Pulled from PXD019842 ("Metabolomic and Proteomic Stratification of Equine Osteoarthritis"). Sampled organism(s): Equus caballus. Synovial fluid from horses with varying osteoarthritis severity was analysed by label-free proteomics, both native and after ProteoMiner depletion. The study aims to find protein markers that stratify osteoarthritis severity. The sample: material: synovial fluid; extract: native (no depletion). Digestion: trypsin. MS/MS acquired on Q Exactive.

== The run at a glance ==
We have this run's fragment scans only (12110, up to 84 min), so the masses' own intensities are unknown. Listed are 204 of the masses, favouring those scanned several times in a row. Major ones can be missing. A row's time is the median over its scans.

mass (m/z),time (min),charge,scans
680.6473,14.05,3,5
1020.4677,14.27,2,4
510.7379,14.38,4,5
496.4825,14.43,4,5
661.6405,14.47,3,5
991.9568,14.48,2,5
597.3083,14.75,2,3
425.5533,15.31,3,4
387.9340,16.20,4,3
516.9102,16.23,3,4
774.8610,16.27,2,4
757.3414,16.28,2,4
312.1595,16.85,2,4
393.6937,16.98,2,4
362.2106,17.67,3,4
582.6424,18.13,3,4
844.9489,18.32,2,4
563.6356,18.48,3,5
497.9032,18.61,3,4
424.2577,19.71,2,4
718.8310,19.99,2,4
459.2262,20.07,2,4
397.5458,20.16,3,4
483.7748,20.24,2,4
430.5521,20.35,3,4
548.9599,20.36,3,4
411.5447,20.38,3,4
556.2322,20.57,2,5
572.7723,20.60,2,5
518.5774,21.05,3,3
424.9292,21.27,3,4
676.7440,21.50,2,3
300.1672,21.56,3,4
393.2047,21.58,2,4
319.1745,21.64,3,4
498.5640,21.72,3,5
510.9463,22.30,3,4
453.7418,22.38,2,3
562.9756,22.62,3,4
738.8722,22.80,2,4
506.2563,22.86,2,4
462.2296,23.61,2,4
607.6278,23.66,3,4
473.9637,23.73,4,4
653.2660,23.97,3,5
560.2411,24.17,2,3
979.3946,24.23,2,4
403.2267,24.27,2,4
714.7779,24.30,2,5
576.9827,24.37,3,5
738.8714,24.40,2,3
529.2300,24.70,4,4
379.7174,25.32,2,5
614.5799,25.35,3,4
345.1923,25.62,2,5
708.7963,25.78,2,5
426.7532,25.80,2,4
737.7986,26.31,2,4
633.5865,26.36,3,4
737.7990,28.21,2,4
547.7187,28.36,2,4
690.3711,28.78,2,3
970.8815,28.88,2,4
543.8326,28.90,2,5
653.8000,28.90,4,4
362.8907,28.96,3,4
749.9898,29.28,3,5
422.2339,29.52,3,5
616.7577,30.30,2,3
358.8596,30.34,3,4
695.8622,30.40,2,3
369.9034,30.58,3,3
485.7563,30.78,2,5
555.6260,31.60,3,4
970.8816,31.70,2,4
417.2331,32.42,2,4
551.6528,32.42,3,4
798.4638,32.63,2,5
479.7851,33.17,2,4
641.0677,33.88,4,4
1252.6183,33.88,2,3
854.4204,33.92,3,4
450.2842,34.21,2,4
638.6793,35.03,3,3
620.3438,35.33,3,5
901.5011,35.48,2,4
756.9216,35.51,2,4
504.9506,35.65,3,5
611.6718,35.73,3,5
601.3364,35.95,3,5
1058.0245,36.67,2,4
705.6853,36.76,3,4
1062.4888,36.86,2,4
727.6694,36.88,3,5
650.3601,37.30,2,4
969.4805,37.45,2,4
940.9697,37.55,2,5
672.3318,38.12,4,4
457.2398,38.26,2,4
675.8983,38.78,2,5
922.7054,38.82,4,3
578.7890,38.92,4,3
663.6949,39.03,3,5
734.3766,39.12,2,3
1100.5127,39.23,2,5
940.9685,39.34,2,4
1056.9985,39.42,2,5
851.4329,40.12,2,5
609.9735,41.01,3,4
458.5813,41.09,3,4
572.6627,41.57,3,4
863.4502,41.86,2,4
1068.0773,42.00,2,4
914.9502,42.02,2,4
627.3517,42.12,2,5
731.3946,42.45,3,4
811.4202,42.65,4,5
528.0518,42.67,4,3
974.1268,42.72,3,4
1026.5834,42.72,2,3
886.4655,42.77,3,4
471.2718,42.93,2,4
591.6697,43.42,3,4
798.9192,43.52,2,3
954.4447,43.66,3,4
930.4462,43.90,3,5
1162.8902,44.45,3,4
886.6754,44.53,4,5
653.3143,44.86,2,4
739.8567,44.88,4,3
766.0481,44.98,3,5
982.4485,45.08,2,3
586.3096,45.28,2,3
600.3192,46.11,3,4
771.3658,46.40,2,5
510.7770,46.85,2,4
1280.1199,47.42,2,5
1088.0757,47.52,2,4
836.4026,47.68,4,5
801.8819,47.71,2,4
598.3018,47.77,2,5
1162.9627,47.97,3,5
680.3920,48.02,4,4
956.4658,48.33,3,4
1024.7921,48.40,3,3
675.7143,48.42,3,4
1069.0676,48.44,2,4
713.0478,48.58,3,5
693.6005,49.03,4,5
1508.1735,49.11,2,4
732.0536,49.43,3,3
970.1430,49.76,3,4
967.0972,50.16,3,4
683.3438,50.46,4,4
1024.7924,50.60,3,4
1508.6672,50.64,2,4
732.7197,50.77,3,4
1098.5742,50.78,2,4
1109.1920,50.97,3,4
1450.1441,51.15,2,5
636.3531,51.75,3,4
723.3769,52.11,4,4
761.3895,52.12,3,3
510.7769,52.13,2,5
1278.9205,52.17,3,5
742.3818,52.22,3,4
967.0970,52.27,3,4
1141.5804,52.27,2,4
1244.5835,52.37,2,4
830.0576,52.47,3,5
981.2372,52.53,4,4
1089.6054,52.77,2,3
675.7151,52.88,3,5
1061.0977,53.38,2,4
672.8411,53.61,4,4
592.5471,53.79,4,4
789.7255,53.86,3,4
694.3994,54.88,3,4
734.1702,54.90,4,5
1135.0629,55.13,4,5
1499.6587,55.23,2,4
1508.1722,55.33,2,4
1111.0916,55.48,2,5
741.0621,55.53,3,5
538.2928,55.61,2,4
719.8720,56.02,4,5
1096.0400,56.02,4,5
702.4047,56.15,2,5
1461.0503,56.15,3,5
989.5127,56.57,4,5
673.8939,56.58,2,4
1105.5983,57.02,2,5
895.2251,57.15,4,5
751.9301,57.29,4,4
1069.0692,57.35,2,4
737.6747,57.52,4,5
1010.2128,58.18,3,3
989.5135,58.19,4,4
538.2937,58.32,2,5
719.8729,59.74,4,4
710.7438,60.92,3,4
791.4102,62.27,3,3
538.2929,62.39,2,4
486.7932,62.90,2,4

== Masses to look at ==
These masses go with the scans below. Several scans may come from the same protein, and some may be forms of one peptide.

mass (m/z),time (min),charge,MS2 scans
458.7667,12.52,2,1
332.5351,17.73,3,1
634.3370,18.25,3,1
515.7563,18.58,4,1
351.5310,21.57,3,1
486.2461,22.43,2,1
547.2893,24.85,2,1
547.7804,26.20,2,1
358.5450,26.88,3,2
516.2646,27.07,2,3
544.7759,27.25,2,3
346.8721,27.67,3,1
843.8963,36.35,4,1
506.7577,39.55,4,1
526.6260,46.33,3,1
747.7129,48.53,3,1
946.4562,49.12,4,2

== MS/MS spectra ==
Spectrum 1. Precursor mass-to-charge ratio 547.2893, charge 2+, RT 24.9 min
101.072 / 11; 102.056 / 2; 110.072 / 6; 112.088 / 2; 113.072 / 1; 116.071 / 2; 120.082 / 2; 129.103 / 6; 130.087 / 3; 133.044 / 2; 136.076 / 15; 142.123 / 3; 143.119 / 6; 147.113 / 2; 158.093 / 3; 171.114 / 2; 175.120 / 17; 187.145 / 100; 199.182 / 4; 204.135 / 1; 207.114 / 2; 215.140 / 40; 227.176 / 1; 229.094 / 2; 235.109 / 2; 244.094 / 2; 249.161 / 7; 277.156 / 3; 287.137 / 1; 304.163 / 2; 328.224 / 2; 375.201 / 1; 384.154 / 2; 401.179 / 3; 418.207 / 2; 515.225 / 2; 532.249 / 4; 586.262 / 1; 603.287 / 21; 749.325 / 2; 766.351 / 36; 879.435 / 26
Ranked matches:
1. TLIYANNER: 99%
Source protein: a variant or close relative of Immmunoglobulin lambda light chain variable region (IGL, A0A0A1E6K4)
Fragment annotation: 102.06: imm. E, 112.09: imm. R-NH3, 136.08: imm. Y, 158.09: y1-NH3, 175.12: y1, 187.15: a2, 199.18: internal LI-CO, 207.11: internal YA-CO, 215.14: b2, 227.18: internal LI, 229.09: internal NN, 235.11: internal YA, 244.09: internal NE, 249.16: internal IY-CO, 277.16: internal IY, 287.14: y2-NH3, 304.16: y2, 328.22: b3, 401.18: y3-NH3, 418.21: y3, 515.23: y4-NH3, 532.25: y4, 586.26: y5-NH3, 603.29: y5, 749.33: y6-NH3, 766.35: y6, 879.44: y7

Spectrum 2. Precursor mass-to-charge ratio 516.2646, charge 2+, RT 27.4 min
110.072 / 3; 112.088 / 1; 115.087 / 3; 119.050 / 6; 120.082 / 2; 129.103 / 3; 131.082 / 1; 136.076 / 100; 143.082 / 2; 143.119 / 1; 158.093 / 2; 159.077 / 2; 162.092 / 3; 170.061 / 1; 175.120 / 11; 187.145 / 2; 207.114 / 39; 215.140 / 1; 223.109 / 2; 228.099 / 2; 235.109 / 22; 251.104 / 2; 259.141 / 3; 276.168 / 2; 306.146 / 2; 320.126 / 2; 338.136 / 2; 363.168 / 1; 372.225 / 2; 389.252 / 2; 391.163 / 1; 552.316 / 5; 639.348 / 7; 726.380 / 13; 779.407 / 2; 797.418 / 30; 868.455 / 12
Ranked matches:
1. YAASSYLTR: 99%
Source protein: Immmunoglobulin lambda light chain variable region (IGL, A0A0A1E6K4)
Fragment annotation: 112.09: imm. R-NH3, 115.09: internal AA-CO, 131.08: internal AS-CO, 136.08: imm. Y, 143.08: internal AA, 158.09: y1-NH3, 159.08: internal AS, 175.12: y1, 187.15: internal LT-CO, 207.11: a2, 215.14: internal LT, 223.11: internal SY-CO, 235.11: b2, 251.10: internal SY, 259.14: y2-NH3, 276.17: y2, 306.15: b3, 320.13: internal SSY-H2O, 338.14: internal SSY, 372.23: y3-NH3, 389.25: y3, 552.32: y4, 639.35: y5, 726.38: y6, 779.41: y7-H2O, 797.42: y7, 868.46: y8

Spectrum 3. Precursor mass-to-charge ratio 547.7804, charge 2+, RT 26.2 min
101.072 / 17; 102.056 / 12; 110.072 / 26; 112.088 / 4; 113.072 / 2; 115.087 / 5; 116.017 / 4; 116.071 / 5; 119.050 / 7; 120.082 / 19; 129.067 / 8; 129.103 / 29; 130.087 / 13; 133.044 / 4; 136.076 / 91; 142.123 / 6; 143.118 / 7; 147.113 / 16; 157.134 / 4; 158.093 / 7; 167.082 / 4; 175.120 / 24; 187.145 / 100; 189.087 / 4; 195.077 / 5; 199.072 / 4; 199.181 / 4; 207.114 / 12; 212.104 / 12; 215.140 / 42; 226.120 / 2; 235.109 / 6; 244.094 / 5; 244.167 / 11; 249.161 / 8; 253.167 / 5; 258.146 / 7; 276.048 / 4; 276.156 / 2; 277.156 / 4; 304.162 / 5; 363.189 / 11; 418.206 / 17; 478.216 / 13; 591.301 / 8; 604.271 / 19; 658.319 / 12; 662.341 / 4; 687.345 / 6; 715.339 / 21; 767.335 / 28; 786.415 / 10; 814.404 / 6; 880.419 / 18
Relative to scan 1, this peptide measures about 0.98 Da heavier. Recurring here: scan 1's b2, y1, y2 and y3. Moved by the same mass: scan 1's y5 to 604.27, y6 to 767.34, y7 to 880.42.
Ranked matches:
1. TLIYAN[Deamidated]NER: 95%
Source protein: a variant or close relative of Immmunoglobulin lambda light chain variable region (IGL, A0A0A1E6K4)
Fragment annotation: 102.06: imm. E, 112.09: imm. R-NH3, 136.08: imm. Y, 158.09: y1-NH3, 175.12: y1, 187.15: a2, 207.11: internal YA-CO, 215.14: b2, 235.11: internal YA, 244.09: internal NE, 249.16: internal IY-CO, 277.16: internal IY, 304.16: y2, 418.21: y3, 604.27: y5, 767.34: y6, 880.42: y7

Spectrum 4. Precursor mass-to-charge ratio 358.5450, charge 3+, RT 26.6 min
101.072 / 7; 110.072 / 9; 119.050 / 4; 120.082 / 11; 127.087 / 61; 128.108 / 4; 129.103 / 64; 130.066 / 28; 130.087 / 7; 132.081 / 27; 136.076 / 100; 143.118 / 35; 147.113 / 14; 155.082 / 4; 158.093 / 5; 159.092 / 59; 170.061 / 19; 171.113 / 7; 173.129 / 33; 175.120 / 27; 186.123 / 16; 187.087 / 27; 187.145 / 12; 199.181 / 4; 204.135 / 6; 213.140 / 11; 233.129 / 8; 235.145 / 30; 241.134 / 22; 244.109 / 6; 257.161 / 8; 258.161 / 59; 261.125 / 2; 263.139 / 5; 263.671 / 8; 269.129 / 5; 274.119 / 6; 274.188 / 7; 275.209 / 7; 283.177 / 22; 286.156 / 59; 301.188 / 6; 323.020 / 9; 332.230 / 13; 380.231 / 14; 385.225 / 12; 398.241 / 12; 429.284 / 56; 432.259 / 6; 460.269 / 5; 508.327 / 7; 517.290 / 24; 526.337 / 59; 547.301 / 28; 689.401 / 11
Ranked matches:
1. VWVYPPGKK: 98%
Source protein: Hemopexin (HPX, F6X1I8)
Fragment annotation: 127.09: internal PG-CO, 129.10: y1-H2O, 130.09: y1-NH3, 136.08: imm. Y, 147.11: y1, 155.08: internal PG, 159.09: imm. W, 186.12: internal GK, 233.13: internal YP-CO, 235.15: internal VY-CO, 258.16: a2, 261.13: internal YP, 263.14: internal VY, 263.67: y5++, 275.21: y2, 283.18: internal PGK, 286.16: b2, 332.23: y3, 380.23: internal PPGK, 385.23: b3, 429.28: y4, 526.34: y5, 689.40: y6

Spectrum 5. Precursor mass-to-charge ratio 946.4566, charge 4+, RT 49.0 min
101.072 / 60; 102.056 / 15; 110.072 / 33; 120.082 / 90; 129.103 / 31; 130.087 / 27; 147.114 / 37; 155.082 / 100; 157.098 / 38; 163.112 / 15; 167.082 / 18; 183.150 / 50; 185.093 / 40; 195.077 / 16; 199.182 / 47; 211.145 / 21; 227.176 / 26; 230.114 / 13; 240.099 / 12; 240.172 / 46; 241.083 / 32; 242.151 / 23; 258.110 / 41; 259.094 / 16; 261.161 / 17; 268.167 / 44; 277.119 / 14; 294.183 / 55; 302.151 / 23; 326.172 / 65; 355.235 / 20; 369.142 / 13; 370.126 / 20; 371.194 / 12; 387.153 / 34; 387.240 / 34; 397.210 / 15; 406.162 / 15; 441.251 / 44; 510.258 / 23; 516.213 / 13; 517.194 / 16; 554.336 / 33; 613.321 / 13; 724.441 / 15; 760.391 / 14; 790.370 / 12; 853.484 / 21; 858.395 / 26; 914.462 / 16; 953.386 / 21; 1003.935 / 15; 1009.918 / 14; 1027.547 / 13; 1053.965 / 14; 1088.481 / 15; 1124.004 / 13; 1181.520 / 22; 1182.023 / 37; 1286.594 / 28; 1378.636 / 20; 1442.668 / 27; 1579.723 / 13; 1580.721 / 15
Ranked matches:
1. LLQEEFPGIPSPLDAAVEC[Carbamidomethyl]HHGEC[Carbamidomethyl]QDEGILFFK: 75%
2. anything else: 25%
Fragment annotation: 101.07: imm. Q, 102.06: imm. E, 110.07: imm. H, 120.08: imm. F, 129.10: y1-H2O, 130.09: y1-NH3, 147.11: y1, 199.18: a2, 227.18: b2, 242.15: internal AAV, 258.11: internal DAA, 268.17: internal PGI, 294.18: y2, 302.15: internal FPG, 326.17: internal PLD, 355.24: b3, 369.14: internal QEE-H2O, 371.19: internal LQE, 387.15: internal QEE, 397.21: internal PLDA, 406.16: internal EEF, 441.25: y3, 510.26: internal PSPLD, 554.34: y4, 613.32: b5, 724.44: y6, 760.39: b6, 790.37: y13++, 853.48: y7, 914.46: b8, 1027.55: b9, 1088.48: y18++, 1124.00: y19++, 1181.52: y20++, 1182.02: y20++ iso1, 1286.59: y22++, 1378.64: y24++, 1442.67: y12, 1579.72: y13, 1580.72: y13 iso1

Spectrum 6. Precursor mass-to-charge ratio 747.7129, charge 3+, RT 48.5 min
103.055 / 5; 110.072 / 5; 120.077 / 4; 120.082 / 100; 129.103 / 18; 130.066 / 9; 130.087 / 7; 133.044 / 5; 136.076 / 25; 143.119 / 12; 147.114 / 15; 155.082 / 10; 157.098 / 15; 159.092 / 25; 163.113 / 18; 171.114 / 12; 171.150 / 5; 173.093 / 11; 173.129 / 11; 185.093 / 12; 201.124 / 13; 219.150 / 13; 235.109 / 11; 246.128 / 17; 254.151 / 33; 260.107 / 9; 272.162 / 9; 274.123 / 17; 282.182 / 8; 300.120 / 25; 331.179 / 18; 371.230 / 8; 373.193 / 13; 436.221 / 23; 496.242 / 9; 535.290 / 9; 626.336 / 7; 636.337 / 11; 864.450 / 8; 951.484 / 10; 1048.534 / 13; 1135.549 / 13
Ranked matches:
1. ATVVC[Carbamidomethyl]LISDFSPSDLTVSW[Oxidation]K: 75%
2. anything else: 25%
Source protein: Immmunoglobulin lambda light chain variable region (IGL, A0A0A1E981), if the peptide is right
Fragment annotation: 120.08: imm. F, 129.10: y1-H2O, 130.09: y1-NH3, 133.04: imm. C(cam), 147.11: y1, 155.08: b2-H2O, 157.10: internal SP-CO, 159.09: imm. W, 173.09: b2, 173.13: internal TV-CO, 185.09: internal SP, 201.12: internal TV, 235.11: internal FS, 246.13: internal C[Carbamidomethyl]L-CO, 254.15: b3-H2O, 260.11: internal VC[Carbamidomethyl], 272.16: b3, 274.12: internal C[Carbamidomethyl]L, 300.12: internal PSD, 331.18: y2-H2O, 371.23: b4, 373.19: internal VC[Carbamidomethyl]L, 436.22: y3, 535.29: y4, 626.34: b6-H2O, 636.34: y5, 864.45: y7, 951.48: y8, 1048.53: y9

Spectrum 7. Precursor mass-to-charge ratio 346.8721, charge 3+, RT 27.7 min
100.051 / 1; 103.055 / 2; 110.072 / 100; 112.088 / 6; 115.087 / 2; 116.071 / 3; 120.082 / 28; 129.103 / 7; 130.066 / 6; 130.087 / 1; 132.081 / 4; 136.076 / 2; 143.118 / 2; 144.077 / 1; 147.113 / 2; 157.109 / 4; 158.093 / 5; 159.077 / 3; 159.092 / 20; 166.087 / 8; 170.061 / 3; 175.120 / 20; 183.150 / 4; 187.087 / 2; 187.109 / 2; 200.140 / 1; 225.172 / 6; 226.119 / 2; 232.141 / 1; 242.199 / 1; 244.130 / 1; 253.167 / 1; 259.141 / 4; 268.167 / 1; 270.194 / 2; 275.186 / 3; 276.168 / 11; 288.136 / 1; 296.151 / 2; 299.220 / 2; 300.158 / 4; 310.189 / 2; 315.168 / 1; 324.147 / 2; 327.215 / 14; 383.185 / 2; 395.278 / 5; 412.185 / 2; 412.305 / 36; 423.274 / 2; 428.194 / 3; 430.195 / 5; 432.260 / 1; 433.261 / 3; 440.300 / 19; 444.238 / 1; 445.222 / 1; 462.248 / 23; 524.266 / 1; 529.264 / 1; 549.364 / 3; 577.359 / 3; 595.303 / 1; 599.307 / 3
Ranked matches:
1. RIGLHWTR: 99%
Source protein: Zinc-alpha-2-glycoprotein (AZGP1, A0A3Q2I8Y6)
Fragment annotation: 110.07: imm. H, 112.09: imm. R-NH3, 157.11: y1-H2O, 158.09: y1-NH3, 159.09: imm. W, 175.12: y1, 242.20: a2, 253.17: b2-NH3, 259.14: y2-NH3, 270.19: b2, 276.17: y2, 288.14: internal WT, 296.15: internal HW-CO, 299.22: a3, 300.16: y4++, 310.19: b3-NH3, 324.15: internal HW, 327.22: b3, 412.31: a4, 423.27: b4-NH3, 440.30: b4, 444.24: y3-H2O, 445.22: y3-NH3, 462.25: y3, 549.36: a5, 577.36: b5, 599.31: y4

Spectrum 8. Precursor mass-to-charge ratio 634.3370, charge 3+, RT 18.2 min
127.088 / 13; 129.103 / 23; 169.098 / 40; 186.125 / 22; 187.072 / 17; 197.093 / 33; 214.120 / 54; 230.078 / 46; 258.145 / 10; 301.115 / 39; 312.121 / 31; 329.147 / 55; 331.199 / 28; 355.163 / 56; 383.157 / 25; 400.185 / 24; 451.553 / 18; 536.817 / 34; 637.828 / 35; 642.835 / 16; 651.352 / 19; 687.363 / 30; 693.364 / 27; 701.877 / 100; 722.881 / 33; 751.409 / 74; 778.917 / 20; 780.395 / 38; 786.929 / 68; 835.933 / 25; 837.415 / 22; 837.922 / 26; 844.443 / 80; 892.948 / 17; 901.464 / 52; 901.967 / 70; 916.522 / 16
Ranked matches:
1. VNDAVTNDRVQTTRPSK: 99%
Source protein: a variant or close relative of Immmunoglobulin lambda light chain variable region (IGL, A0A0A1E6K4)
Fragment annotation: 129.10: y1-H2O, 186.13: a2, 187.07: internal DA, 197.09: b2-NH3, 214.12: b2, 230.08: internal ND, 301.12: internal NDA, 312.12: b3-NH3, 329.15: b3, 331.20: y3, 383.16: b4-NH3, 400.19: b4, 536.82: y9++, 642.84: y11-NH3++, 651.35: y11++, 693.36: y12-NH3++, 701.88: y12++, 751.41: y13++, 786.93: y14++, 835.93: y15-NH3++, 844.44: y15++, 892.95: y16-NH3++, 901.46: y16++, 901.97: y16++ iso1, 916.52: y8

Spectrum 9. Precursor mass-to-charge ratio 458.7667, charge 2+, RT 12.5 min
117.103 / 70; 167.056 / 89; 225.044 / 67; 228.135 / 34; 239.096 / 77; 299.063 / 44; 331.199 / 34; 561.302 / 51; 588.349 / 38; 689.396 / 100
Ranked matches:
1. VQTTRPSK: 90%
Source protein: a variant or close relative of Immmunoglobulin lambda light chain variable region (IGL, A0A0A1E6K4)
Fragment annotation: 228.14: b2, 331.20: y3, 588.35: y5, 689.40: y6

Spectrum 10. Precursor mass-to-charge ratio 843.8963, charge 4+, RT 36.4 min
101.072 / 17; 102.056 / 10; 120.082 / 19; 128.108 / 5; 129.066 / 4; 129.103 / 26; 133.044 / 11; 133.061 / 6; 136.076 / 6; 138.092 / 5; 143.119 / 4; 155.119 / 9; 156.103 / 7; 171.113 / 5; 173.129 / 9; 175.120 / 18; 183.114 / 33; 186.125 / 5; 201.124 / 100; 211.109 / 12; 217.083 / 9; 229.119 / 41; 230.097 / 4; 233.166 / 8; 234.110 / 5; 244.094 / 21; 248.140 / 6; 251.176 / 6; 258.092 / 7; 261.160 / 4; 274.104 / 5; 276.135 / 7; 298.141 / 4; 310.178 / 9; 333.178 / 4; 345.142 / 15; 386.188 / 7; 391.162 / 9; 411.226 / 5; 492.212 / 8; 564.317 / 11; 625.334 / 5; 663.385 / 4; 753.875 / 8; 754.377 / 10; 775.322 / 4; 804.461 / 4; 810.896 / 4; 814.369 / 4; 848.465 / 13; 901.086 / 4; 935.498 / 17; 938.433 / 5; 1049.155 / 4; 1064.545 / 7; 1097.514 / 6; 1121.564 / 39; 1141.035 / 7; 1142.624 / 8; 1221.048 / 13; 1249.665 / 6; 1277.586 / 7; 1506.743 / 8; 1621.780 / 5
Ranked matches:
1. EVVTDQFLC[Carbamidomethyl]SGTGKDDNPC[Carbamidomethyl]KGESGGAVFLER: 99%
Source protein: Complement C2 (C2, A0A3Q2IDE0)
Fragment annotation: 101.07: imm. Q, 102.06: a1, 120.08: imm. F, 129.07: internal GA, 133.04: imm. C(cam), 143.12: internal AV-CO, 171.11: internal AV, 175.12: y1, 186.13: internal GK, 201.12: a2, 211.11: b2-H2O, 217.08: internal TD, 229.12: b2, 230.10: internal PC[Carbamidomethyl]-CO, 233.17: internal FL-CO, 244.09: internal DQ, 248.14: internal QF-CO, 258.09: internal PC[Carbamidomethyl], 261.16: internal FL, 274.10: internal GES, 276.14: internal QF, 310.18: b3-H2O, 345.14: internal TDQ, 386.19: internal PC[Carbamidomethyl]K, 391.16: internal DQF, 411.23: b4-H2O, 492.21: internal TDQF, 564.32: y4, 625.33: y12++, 663.39: y5, 753.88: y14++, 754.38: y14++ iso1, 810.90: y15++, 814.37: y23+++, 848.47: y8, 901.09: y25+++, 935.50: y9, 1064.55: y10, 1097.51: y21++, 1121.56: y11, 1141.04: y22++, 1221.05: y23++, 1249.67: y12, 1277.59: y24++, 1506.74: y14

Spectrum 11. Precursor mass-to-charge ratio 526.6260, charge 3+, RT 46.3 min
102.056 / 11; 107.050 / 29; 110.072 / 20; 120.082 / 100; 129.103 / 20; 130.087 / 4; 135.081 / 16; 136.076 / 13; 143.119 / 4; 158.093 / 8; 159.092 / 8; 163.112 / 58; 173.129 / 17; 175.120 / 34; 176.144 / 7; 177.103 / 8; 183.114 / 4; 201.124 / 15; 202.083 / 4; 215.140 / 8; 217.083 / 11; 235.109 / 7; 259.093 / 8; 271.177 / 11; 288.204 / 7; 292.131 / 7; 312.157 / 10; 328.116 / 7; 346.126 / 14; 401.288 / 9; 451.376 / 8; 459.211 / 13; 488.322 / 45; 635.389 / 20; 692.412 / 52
Ranked matches:
1. LSEEISNLGFSLLR: 99%
Source protein: Serpin family A member 10 (SERPINA10, A0A5F5Q4D2)
Fragment annotation: 102.06: imm. E, 120.08: imm. F, 158.09: y1-NH3, 173.13: a2, 175.12: y1, 183.11: b2-H2O, 201.12: b2, 202.08: internal SN, 217.08: internal SE, 235.11: internal FS, 259.09: internal EE, 271.18: y2-NH3, 288.20: y2, 292.13: internal GFS, 312.16: b3-H2O, 328.12: internal SEE-H2O, 346.13: internal SEE, 401.29: y3, 459.21: b4, 488.32: y4, 635.39: y5, 692.41: y6

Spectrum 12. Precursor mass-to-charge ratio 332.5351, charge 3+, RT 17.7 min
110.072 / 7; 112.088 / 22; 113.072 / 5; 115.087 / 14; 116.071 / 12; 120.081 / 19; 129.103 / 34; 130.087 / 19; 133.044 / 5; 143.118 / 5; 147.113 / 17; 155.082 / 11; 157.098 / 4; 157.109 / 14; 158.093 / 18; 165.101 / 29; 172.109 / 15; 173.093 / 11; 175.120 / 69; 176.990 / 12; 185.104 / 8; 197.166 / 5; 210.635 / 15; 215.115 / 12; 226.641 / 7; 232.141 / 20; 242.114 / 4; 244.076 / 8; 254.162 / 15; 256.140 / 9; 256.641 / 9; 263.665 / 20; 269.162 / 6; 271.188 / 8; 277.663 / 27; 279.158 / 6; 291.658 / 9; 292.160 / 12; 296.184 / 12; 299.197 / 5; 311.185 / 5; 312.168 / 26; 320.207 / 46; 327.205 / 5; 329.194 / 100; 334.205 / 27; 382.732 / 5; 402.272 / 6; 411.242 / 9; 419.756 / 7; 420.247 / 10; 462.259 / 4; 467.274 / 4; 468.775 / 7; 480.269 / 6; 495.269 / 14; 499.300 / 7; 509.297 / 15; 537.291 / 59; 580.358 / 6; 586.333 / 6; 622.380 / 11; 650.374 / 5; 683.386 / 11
Ranked matches:
1. RRPLSGPGR: 85%
2. RGPLRSPGR: 10%
Source protein: Interleukin-17 receptor E (IL17RE, A0A9L0T1U9)
Fragment annotation for the first candidate: 112.09: imm. R-NH3, 157.11: b2++, 158.09: y1-NH3, 165.10: y3++, 175.12: y1, 215.12: y2-NH3, 232.14: y2, 242.11: internal SGP, 296.18: b2-NH3, 311.19: y3-H2O, 312.17: y3-NH3, 329.19: y3, 334.21: b6++, 382.73: b7++, 411.24: b8++, 420.25: y8++, 586.33: y6, 650.37: b6-NH3, 683.39: y7

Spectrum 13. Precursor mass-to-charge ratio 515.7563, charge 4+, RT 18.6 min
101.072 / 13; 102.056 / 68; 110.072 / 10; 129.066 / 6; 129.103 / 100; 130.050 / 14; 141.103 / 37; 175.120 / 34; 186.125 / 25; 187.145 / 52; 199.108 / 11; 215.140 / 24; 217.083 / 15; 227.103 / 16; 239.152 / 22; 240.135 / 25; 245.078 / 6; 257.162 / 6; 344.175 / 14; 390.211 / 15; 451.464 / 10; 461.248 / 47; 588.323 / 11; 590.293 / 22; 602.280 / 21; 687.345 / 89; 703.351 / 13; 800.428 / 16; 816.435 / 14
Ranked matches:
1. [Carbamidomethyl]-KATEDEGSEQKIPEATNR: 80%
2. K[Carbamidomethyl]ATEDEGSEQKIPEATNR: 5%
3. anything else: 15%
Source protein: Antithrombin-III (SERPINC1, A0A9L0S3J2)
Fragment annotation for the first candidate: 101.07: imm. Q, 102.06: imm. E, 175.12: y1, 186.13: b1, 199.11: internal PE-CO, 217.08: internal SE, 227.10: internal PE, 239.15: b2-H2O, 240.14: b2-NH3, 245.08: internal ED, 257.16: b2, 344.18: y6++, 390.21: y3, 461.25: y4, 590.29: y5, 602.28: b5, 687.35: y6, 800.43: y7

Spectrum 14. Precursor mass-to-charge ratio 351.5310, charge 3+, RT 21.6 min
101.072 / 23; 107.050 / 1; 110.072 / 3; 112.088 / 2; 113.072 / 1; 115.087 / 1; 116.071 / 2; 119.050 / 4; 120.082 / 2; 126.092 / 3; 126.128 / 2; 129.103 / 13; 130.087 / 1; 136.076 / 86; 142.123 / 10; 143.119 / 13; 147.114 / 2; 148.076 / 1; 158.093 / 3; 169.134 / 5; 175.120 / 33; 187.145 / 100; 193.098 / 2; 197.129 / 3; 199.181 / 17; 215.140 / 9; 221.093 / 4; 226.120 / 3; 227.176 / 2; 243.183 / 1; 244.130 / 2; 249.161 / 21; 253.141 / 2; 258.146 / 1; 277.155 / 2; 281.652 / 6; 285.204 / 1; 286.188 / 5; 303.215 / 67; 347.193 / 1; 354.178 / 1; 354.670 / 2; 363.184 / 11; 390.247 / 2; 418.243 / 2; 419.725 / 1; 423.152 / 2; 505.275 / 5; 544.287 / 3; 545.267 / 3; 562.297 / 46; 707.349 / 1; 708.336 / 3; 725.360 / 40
Ranked matches:
1. TLIYGN[Deamidated]SKR: 99%
Source protein: a variant or close relative of Immmunoglobulin lambda light chain variable region (IGL, A0A0A1E6K4)
Fragment annotation: 112.09: imm. R-NH3, 136.08: imm. Y, 158.09: y1-NH3, 175.12: y1, 187.15: a2, 193.10: internal YG-CO, 197.13: b2-H2O, 199.18: internal LI-CO, 215.14: b2, 221.09: internal YG, 227.18: internal LI, 249.16: internal IY-CO, 253.14: y4++, 277.16: internal IY, 281.65: y5++, 285.20: y2-H2O, 286.19: y2-NH3, 303.22: y2, 354.18: y6-H2O++, 354.67: y6-NH3++, 363.18: y6++, 390.25: y3, 419.73: y7++, 423.15: internal YGN[Deamidated]S, 505.28: y4, 544.29: y5-H2O, 545.27: y5-NH3, 562.30: y5, 707.35: y6-H2O, 708.34: y6-NH3, 725.36: y6

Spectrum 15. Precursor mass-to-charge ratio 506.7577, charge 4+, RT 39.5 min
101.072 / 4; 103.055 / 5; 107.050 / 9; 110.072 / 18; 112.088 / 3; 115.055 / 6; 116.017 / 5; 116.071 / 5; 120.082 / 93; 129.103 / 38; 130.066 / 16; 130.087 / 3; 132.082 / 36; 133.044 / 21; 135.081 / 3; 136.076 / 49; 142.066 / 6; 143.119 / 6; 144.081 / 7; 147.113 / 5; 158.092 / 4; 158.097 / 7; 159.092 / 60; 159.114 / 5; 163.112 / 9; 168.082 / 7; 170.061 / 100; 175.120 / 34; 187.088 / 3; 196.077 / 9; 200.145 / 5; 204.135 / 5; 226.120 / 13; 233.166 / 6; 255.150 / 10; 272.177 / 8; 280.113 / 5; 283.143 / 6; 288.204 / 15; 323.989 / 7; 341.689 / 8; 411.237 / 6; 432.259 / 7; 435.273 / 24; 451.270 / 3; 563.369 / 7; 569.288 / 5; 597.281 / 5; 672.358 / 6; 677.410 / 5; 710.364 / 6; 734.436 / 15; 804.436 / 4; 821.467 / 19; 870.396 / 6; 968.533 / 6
Ranked matches:
1. WLNRYYC[Carbamidomethyl]FSGNKFLR: 99%
Source protein: Hemopexin (HPX, F6X1I8)
Fragment annotation: 112.09: imm. R-NH3, 120.08: imm. F, 133.04: imm. C(cam), 136.08: imm. Y, 158.09: y1-NH3, 159.09: imm. W, 175.12: y1, 272.18: a2, 288.20: y2, 411.24: y7++, 435.27: y3, 563.37: y4, 597.28: internal NRYY, 677.41: y5, 734.44: y6, 804.44: y7-NH3, 821.47: y7, 968.53: y8

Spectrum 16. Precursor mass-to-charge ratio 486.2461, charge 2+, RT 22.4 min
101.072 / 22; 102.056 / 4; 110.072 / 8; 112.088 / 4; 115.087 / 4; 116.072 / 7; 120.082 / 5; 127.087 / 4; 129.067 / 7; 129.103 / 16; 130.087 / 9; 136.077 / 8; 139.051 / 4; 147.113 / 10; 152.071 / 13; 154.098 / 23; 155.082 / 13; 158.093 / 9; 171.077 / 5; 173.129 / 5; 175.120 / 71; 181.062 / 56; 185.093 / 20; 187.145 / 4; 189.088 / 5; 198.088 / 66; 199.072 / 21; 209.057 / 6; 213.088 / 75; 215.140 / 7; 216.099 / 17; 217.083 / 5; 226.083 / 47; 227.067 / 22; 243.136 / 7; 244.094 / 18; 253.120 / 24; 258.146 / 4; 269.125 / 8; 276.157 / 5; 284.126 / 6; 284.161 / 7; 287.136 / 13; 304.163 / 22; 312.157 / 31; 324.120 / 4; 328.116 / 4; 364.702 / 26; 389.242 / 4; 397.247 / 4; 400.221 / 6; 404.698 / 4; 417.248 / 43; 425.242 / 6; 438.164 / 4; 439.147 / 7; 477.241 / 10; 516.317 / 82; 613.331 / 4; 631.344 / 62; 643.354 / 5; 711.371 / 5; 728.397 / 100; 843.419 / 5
Ranked matches:
1. QDPDVIER: 99%
Source protein: Hemopexin (HPX, F6X1I8)
Fragment annotation: 101.07: a1, 102.06: imm. E, 112.09: imm. R-NH3, 158.09: y1-NH3, 175.12: y1, 185.09: internal DP-CO, 213.09: internal DP, 215.14: internal IE-CO, 216.10: a2, 226.08: b2-H2O, 227.07: b2-NH3, 243.14: internal IE, 244.09: b2, 287.14: y2-NH3, 304.16: y2, 312.16: internal PDV, 324.12: b3-NH3, 328.12: internal DPD, 364.70: y6++, 400.22: y3-NH3, 417.25: y3, 425.24: internal PDVI, 438.16: b4-H2O, 439.15: b4-NH3, 477.24: prec-H2O++, 516.32: y4, 613.33: y5-H2O, 631.34: y5, 711.37: y6-NH3, 728.40: y6, 843.42: y7

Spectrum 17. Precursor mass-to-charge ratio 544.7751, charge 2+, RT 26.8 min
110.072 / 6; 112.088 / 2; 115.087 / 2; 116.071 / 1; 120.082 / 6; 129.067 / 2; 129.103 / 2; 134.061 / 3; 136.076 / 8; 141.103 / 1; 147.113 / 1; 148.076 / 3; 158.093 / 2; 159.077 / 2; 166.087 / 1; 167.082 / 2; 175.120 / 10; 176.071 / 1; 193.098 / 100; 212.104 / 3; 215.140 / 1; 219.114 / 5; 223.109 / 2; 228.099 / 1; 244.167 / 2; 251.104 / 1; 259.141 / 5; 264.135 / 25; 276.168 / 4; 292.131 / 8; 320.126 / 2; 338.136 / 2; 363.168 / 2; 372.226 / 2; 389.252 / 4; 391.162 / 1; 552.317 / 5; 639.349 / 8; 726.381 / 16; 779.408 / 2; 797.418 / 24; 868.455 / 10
Relative to scan 2, the neutral mass is about 57.02 Da heavier. Recurring here: that scan's y1, y2, y3, y4, y5, y6, y7 and y8. Shifted by that mass: that scan's b2 to 292.13, b3 to 363.17.
Ranked matches:
1. [Carbamidomethyl]-YAASSYLTR: 85%
2. anything else: 15%
Source protein: Immmunoglobulin lambda light chain variable region (IGL, A0A0A1E6K4)
Fragment annotation: 112.09: imm. R-NH3, 136.08: imm. Y, 158.09: y1-NH3, 159.08: internal AS, 175.12: y1, 193.10: a1, 215.14: internal LT, 223.11: internal SY-CO, 251.10: internal SY, 259.14: y2-NH3, 264.14: a2, 276.17: y2, 292.13: b2, 320.13: internal SSY-H2O, 338.14: internal SSY, 363.17: b3, 372.23: y3-NH3, 389.25: y3, 552.32: y4, 639.35: y5, 726.38: y6, 779.41: y7-H2O, 797.42: y7, 868.46: y8

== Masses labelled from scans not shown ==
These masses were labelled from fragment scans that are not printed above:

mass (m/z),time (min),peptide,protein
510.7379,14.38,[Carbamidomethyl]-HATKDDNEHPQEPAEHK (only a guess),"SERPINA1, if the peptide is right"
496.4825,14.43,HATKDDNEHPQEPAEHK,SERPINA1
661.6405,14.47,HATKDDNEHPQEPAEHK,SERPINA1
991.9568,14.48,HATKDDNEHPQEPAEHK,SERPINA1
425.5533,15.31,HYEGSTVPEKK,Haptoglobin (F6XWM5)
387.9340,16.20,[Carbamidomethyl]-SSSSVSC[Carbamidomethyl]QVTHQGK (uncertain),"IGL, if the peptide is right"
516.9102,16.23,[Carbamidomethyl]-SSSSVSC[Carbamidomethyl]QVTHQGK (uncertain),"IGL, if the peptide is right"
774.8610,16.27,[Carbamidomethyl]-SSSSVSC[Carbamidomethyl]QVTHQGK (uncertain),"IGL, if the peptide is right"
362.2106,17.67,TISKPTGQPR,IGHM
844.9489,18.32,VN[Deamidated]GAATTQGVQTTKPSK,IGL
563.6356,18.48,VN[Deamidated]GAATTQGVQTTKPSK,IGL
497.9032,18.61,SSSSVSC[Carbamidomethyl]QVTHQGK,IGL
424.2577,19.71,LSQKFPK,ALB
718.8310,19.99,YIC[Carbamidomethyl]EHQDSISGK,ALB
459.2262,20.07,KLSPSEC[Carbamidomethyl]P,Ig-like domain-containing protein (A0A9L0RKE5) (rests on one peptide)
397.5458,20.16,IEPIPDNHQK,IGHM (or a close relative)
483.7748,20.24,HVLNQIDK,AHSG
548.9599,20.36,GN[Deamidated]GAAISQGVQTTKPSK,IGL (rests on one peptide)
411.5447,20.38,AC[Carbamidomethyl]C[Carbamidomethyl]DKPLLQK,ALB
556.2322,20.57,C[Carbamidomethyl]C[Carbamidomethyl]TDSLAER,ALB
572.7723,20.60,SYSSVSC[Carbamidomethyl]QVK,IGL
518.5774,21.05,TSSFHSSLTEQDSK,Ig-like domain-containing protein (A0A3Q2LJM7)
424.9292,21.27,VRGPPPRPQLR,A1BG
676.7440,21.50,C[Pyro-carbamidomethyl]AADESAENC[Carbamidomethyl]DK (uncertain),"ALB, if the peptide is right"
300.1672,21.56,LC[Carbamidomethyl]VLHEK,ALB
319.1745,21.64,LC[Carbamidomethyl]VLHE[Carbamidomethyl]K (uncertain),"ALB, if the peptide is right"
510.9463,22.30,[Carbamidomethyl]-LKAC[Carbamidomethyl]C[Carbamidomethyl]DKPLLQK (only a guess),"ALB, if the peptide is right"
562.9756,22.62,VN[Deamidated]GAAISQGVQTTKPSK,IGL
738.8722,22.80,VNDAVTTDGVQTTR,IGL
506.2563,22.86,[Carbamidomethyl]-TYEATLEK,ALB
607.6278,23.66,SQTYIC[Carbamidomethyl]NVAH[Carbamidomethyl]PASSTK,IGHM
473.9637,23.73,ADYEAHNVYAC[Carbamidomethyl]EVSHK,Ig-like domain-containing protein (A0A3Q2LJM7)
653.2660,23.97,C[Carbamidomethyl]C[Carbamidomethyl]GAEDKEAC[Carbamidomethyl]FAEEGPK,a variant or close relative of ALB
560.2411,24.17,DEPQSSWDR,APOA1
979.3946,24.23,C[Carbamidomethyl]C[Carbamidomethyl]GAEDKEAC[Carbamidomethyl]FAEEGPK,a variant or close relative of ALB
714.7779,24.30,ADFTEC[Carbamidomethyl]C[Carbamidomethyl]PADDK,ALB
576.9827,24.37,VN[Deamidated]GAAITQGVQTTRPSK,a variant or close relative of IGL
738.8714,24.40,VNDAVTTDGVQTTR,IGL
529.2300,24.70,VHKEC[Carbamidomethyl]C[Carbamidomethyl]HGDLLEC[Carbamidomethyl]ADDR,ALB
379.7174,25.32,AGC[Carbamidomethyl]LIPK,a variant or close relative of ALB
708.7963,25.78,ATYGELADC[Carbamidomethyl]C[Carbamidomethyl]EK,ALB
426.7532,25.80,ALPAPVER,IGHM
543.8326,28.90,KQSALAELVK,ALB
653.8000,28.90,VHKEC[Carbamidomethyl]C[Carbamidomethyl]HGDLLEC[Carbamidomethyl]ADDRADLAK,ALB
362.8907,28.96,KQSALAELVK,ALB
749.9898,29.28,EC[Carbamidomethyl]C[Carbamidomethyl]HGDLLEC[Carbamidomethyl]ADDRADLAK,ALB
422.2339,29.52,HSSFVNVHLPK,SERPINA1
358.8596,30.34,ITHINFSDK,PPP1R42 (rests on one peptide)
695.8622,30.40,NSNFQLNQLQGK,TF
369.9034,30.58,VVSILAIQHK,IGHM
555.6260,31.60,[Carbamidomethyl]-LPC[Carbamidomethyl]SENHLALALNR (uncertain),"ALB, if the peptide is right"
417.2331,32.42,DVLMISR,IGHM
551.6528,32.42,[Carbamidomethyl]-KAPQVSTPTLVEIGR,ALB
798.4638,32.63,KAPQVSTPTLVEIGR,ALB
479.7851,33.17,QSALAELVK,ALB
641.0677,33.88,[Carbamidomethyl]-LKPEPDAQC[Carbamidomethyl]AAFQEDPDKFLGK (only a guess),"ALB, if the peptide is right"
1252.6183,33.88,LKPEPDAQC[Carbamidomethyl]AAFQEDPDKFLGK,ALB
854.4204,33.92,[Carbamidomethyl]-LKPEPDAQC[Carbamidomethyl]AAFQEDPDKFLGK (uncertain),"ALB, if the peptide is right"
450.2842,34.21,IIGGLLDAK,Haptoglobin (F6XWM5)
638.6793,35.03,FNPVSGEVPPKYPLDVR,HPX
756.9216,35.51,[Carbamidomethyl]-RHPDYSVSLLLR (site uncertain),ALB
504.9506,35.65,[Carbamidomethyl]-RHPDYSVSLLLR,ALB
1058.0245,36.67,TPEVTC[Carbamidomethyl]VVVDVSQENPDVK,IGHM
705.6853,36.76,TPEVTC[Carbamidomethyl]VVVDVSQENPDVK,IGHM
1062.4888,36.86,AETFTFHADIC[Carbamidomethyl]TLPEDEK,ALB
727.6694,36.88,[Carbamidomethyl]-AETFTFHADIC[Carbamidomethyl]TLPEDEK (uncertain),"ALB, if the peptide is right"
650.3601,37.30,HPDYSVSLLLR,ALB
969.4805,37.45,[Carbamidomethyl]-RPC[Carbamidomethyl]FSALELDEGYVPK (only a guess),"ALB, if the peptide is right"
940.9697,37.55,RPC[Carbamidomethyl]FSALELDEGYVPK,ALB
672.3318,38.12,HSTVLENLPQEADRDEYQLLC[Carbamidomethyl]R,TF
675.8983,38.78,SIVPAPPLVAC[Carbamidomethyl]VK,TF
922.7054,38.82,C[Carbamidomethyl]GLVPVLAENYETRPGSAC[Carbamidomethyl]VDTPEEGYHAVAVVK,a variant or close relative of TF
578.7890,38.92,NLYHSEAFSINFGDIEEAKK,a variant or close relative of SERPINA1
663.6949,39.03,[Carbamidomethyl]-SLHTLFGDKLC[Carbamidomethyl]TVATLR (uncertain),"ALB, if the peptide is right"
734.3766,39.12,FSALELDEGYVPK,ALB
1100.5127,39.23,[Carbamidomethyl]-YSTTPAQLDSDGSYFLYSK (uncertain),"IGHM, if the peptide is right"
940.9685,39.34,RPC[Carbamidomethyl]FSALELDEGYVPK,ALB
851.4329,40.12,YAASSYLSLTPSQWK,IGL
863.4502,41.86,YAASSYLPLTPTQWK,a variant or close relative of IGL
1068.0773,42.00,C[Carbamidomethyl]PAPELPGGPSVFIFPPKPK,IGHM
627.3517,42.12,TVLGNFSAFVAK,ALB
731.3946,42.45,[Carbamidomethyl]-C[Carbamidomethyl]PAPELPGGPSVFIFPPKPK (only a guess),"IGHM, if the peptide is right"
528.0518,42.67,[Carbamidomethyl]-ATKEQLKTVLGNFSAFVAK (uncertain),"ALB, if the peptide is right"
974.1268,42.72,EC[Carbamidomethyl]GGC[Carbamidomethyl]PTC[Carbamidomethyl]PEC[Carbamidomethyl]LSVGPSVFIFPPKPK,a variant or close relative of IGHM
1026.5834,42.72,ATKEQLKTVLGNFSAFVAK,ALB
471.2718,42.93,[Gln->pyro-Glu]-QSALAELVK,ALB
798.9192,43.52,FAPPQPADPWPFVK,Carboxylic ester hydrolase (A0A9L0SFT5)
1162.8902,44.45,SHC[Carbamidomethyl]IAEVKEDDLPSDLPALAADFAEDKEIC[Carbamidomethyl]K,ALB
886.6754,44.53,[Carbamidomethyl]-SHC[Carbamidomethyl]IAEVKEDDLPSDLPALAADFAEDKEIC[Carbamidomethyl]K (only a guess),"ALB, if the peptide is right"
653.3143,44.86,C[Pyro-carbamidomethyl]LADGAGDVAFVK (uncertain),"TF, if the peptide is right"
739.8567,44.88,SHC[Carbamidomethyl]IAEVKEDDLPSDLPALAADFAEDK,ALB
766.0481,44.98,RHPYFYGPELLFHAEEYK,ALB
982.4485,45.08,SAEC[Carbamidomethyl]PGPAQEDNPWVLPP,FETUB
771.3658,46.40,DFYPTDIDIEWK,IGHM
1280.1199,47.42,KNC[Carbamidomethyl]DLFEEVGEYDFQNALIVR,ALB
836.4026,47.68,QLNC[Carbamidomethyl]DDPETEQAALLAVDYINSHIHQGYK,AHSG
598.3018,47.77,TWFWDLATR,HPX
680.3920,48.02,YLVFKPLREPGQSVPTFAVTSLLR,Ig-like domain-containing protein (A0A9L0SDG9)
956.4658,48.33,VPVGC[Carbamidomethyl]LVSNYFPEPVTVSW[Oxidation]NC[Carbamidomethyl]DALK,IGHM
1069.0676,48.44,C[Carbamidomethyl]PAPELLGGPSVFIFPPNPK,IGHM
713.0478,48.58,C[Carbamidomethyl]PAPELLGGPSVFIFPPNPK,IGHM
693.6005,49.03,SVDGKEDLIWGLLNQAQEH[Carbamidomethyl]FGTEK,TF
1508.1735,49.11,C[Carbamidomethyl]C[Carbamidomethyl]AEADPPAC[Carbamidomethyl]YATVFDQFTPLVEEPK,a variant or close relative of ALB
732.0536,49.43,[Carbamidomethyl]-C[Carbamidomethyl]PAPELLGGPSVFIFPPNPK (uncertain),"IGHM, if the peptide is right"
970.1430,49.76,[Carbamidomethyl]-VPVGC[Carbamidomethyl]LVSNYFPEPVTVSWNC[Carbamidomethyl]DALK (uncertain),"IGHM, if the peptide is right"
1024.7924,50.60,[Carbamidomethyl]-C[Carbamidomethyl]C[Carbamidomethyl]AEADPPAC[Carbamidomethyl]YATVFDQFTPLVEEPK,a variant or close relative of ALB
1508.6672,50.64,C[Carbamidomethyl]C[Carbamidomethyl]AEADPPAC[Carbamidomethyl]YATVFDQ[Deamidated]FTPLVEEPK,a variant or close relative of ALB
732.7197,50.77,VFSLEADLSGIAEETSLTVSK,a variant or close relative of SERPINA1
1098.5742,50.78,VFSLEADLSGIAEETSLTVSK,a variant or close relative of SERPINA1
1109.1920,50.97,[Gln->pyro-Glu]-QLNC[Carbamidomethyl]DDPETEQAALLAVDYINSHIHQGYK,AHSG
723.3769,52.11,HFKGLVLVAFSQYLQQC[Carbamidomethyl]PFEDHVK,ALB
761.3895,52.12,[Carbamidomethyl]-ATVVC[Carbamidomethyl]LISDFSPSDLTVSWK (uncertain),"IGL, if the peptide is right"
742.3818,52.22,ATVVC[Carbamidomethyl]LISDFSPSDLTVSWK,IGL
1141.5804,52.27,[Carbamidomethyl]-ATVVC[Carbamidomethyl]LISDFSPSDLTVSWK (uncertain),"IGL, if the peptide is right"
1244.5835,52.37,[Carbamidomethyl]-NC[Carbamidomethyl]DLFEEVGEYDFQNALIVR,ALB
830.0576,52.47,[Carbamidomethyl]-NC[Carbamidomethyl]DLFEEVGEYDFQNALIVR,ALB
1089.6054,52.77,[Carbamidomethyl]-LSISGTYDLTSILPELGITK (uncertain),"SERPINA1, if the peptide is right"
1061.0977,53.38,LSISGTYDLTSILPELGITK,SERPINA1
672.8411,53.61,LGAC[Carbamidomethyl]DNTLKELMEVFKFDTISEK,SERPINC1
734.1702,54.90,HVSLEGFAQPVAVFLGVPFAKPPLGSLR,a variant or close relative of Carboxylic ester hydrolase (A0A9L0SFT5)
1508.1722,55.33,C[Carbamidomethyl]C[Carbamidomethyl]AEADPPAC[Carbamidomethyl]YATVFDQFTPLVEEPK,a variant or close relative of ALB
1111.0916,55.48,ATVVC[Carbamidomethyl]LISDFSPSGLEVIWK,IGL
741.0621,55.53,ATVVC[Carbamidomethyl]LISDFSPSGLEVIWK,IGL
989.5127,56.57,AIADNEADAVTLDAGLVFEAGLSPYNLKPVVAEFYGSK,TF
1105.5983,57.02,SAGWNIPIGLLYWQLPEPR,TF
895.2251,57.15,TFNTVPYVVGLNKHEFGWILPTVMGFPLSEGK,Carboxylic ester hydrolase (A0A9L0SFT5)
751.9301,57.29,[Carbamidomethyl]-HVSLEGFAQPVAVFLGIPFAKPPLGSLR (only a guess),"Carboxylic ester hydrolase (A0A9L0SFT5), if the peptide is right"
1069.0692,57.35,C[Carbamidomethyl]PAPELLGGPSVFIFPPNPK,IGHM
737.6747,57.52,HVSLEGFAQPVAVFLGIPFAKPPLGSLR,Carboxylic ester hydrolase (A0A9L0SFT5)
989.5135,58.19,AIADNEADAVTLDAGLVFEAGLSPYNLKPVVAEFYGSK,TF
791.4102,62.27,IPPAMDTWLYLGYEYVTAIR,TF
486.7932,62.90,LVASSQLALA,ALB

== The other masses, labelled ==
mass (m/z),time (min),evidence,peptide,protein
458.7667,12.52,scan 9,VQTTRPSK,a variant or close relative of IGL
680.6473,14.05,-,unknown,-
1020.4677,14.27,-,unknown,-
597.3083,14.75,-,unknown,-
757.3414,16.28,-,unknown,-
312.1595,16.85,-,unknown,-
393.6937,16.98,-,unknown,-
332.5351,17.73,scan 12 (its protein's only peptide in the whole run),RRPLSGPGR,IL17RE (rests on one peptide)
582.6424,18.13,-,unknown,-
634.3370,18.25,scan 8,VNDAVTNDRVQTTRPSK,a variant or close relative of IGL
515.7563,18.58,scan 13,[Carbamidomethyl]-KATEDEGSEQKIPEATNR (site uncertain),SERPINC1
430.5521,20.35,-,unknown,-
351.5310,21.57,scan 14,TLIYGN[Deamidated]SKR,a variant or close relative of IGL
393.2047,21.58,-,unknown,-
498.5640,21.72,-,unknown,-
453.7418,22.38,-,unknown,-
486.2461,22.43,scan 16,QDPDVIER,HPX
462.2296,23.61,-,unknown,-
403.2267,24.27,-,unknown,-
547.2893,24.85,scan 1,TLIYANNER,a variant or close relative of IGL
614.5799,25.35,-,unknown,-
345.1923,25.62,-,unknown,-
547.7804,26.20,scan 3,TLIYAN[Deamidated]NER,a variant or close relative of IGL
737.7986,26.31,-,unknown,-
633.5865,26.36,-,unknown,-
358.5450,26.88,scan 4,VWVYPPGKK,HPX
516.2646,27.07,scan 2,YAASSYLTR,IGL
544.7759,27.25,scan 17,[Carbamidomethyl]-YAASSYLTR,IGL
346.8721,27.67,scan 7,RIGLHWTR,AZGP1
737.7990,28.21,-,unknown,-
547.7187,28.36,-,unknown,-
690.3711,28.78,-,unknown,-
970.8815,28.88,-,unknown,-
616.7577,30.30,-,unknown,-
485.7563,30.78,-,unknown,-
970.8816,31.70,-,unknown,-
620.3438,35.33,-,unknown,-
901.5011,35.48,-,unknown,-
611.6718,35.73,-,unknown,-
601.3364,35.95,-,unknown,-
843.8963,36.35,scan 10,EVVTDQFLC[Carbamidomethyl]SGTGKDDNPC[Carbamidomethyl]KGESGGAVFLER,Complement C2 (A0A3Q2IDE0)
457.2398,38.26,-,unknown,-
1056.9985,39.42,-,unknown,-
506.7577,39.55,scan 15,WLNRYYC[Carbamidomethyl]FSGNKFLR,HPX
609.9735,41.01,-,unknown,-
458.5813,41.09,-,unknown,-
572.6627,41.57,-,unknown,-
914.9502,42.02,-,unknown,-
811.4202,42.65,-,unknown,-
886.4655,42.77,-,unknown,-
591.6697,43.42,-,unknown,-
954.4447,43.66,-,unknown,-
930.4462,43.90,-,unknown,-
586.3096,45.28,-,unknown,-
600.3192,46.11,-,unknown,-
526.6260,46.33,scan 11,LSEEISNLGFSLLR,SERPINA10
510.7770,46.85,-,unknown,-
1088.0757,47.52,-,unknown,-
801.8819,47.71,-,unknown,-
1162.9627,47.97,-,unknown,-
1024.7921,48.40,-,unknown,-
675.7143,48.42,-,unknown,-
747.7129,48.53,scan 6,ATVVC[Carbamidomethyl]LISDFSPSDLTVSW[Oxidation]K (uncertain),"IGL, if the peptide is right"
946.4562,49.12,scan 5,LLQEEFPGIPSPLDAAVEC[Carbamidomethyl]HHGEC[Carbamidomethyl]QDEGILFFK (uncertain),-
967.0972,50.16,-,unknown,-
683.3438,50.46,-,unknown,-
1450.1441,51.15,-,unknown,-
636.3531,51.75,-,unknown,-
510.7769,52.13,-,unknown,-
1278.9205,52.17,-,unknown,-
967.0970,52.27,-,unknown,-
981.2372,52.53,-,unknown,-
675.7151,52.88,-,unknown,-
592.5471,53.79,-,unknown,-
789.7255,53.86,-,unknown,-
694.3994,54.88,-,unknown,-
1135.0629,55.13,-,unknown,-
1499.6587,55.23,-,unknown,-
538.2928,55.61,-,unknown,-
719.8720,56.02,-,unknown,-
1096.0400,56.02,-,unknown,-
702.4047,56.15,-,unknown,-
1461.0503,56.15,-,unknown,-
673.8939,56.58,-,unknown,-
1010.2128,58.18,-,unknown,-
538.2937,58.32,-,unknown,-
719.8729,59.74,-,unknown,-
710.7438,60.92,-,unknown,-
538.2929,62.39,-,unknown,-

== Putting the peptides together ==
- Scans 1, 2, 3, 8, 9, 14 and 17: 5 peptides of Immmunoglobulin lambda light chain variable region (IGL, A0A0A1E6K4) or of its close relatives.
- Scans 4, 15 and 16: 3 peptides of Hemopexin (HPX, F6X1I8). These scans cover residues 44-51, 118-126 and 196-210 of its 462 residues.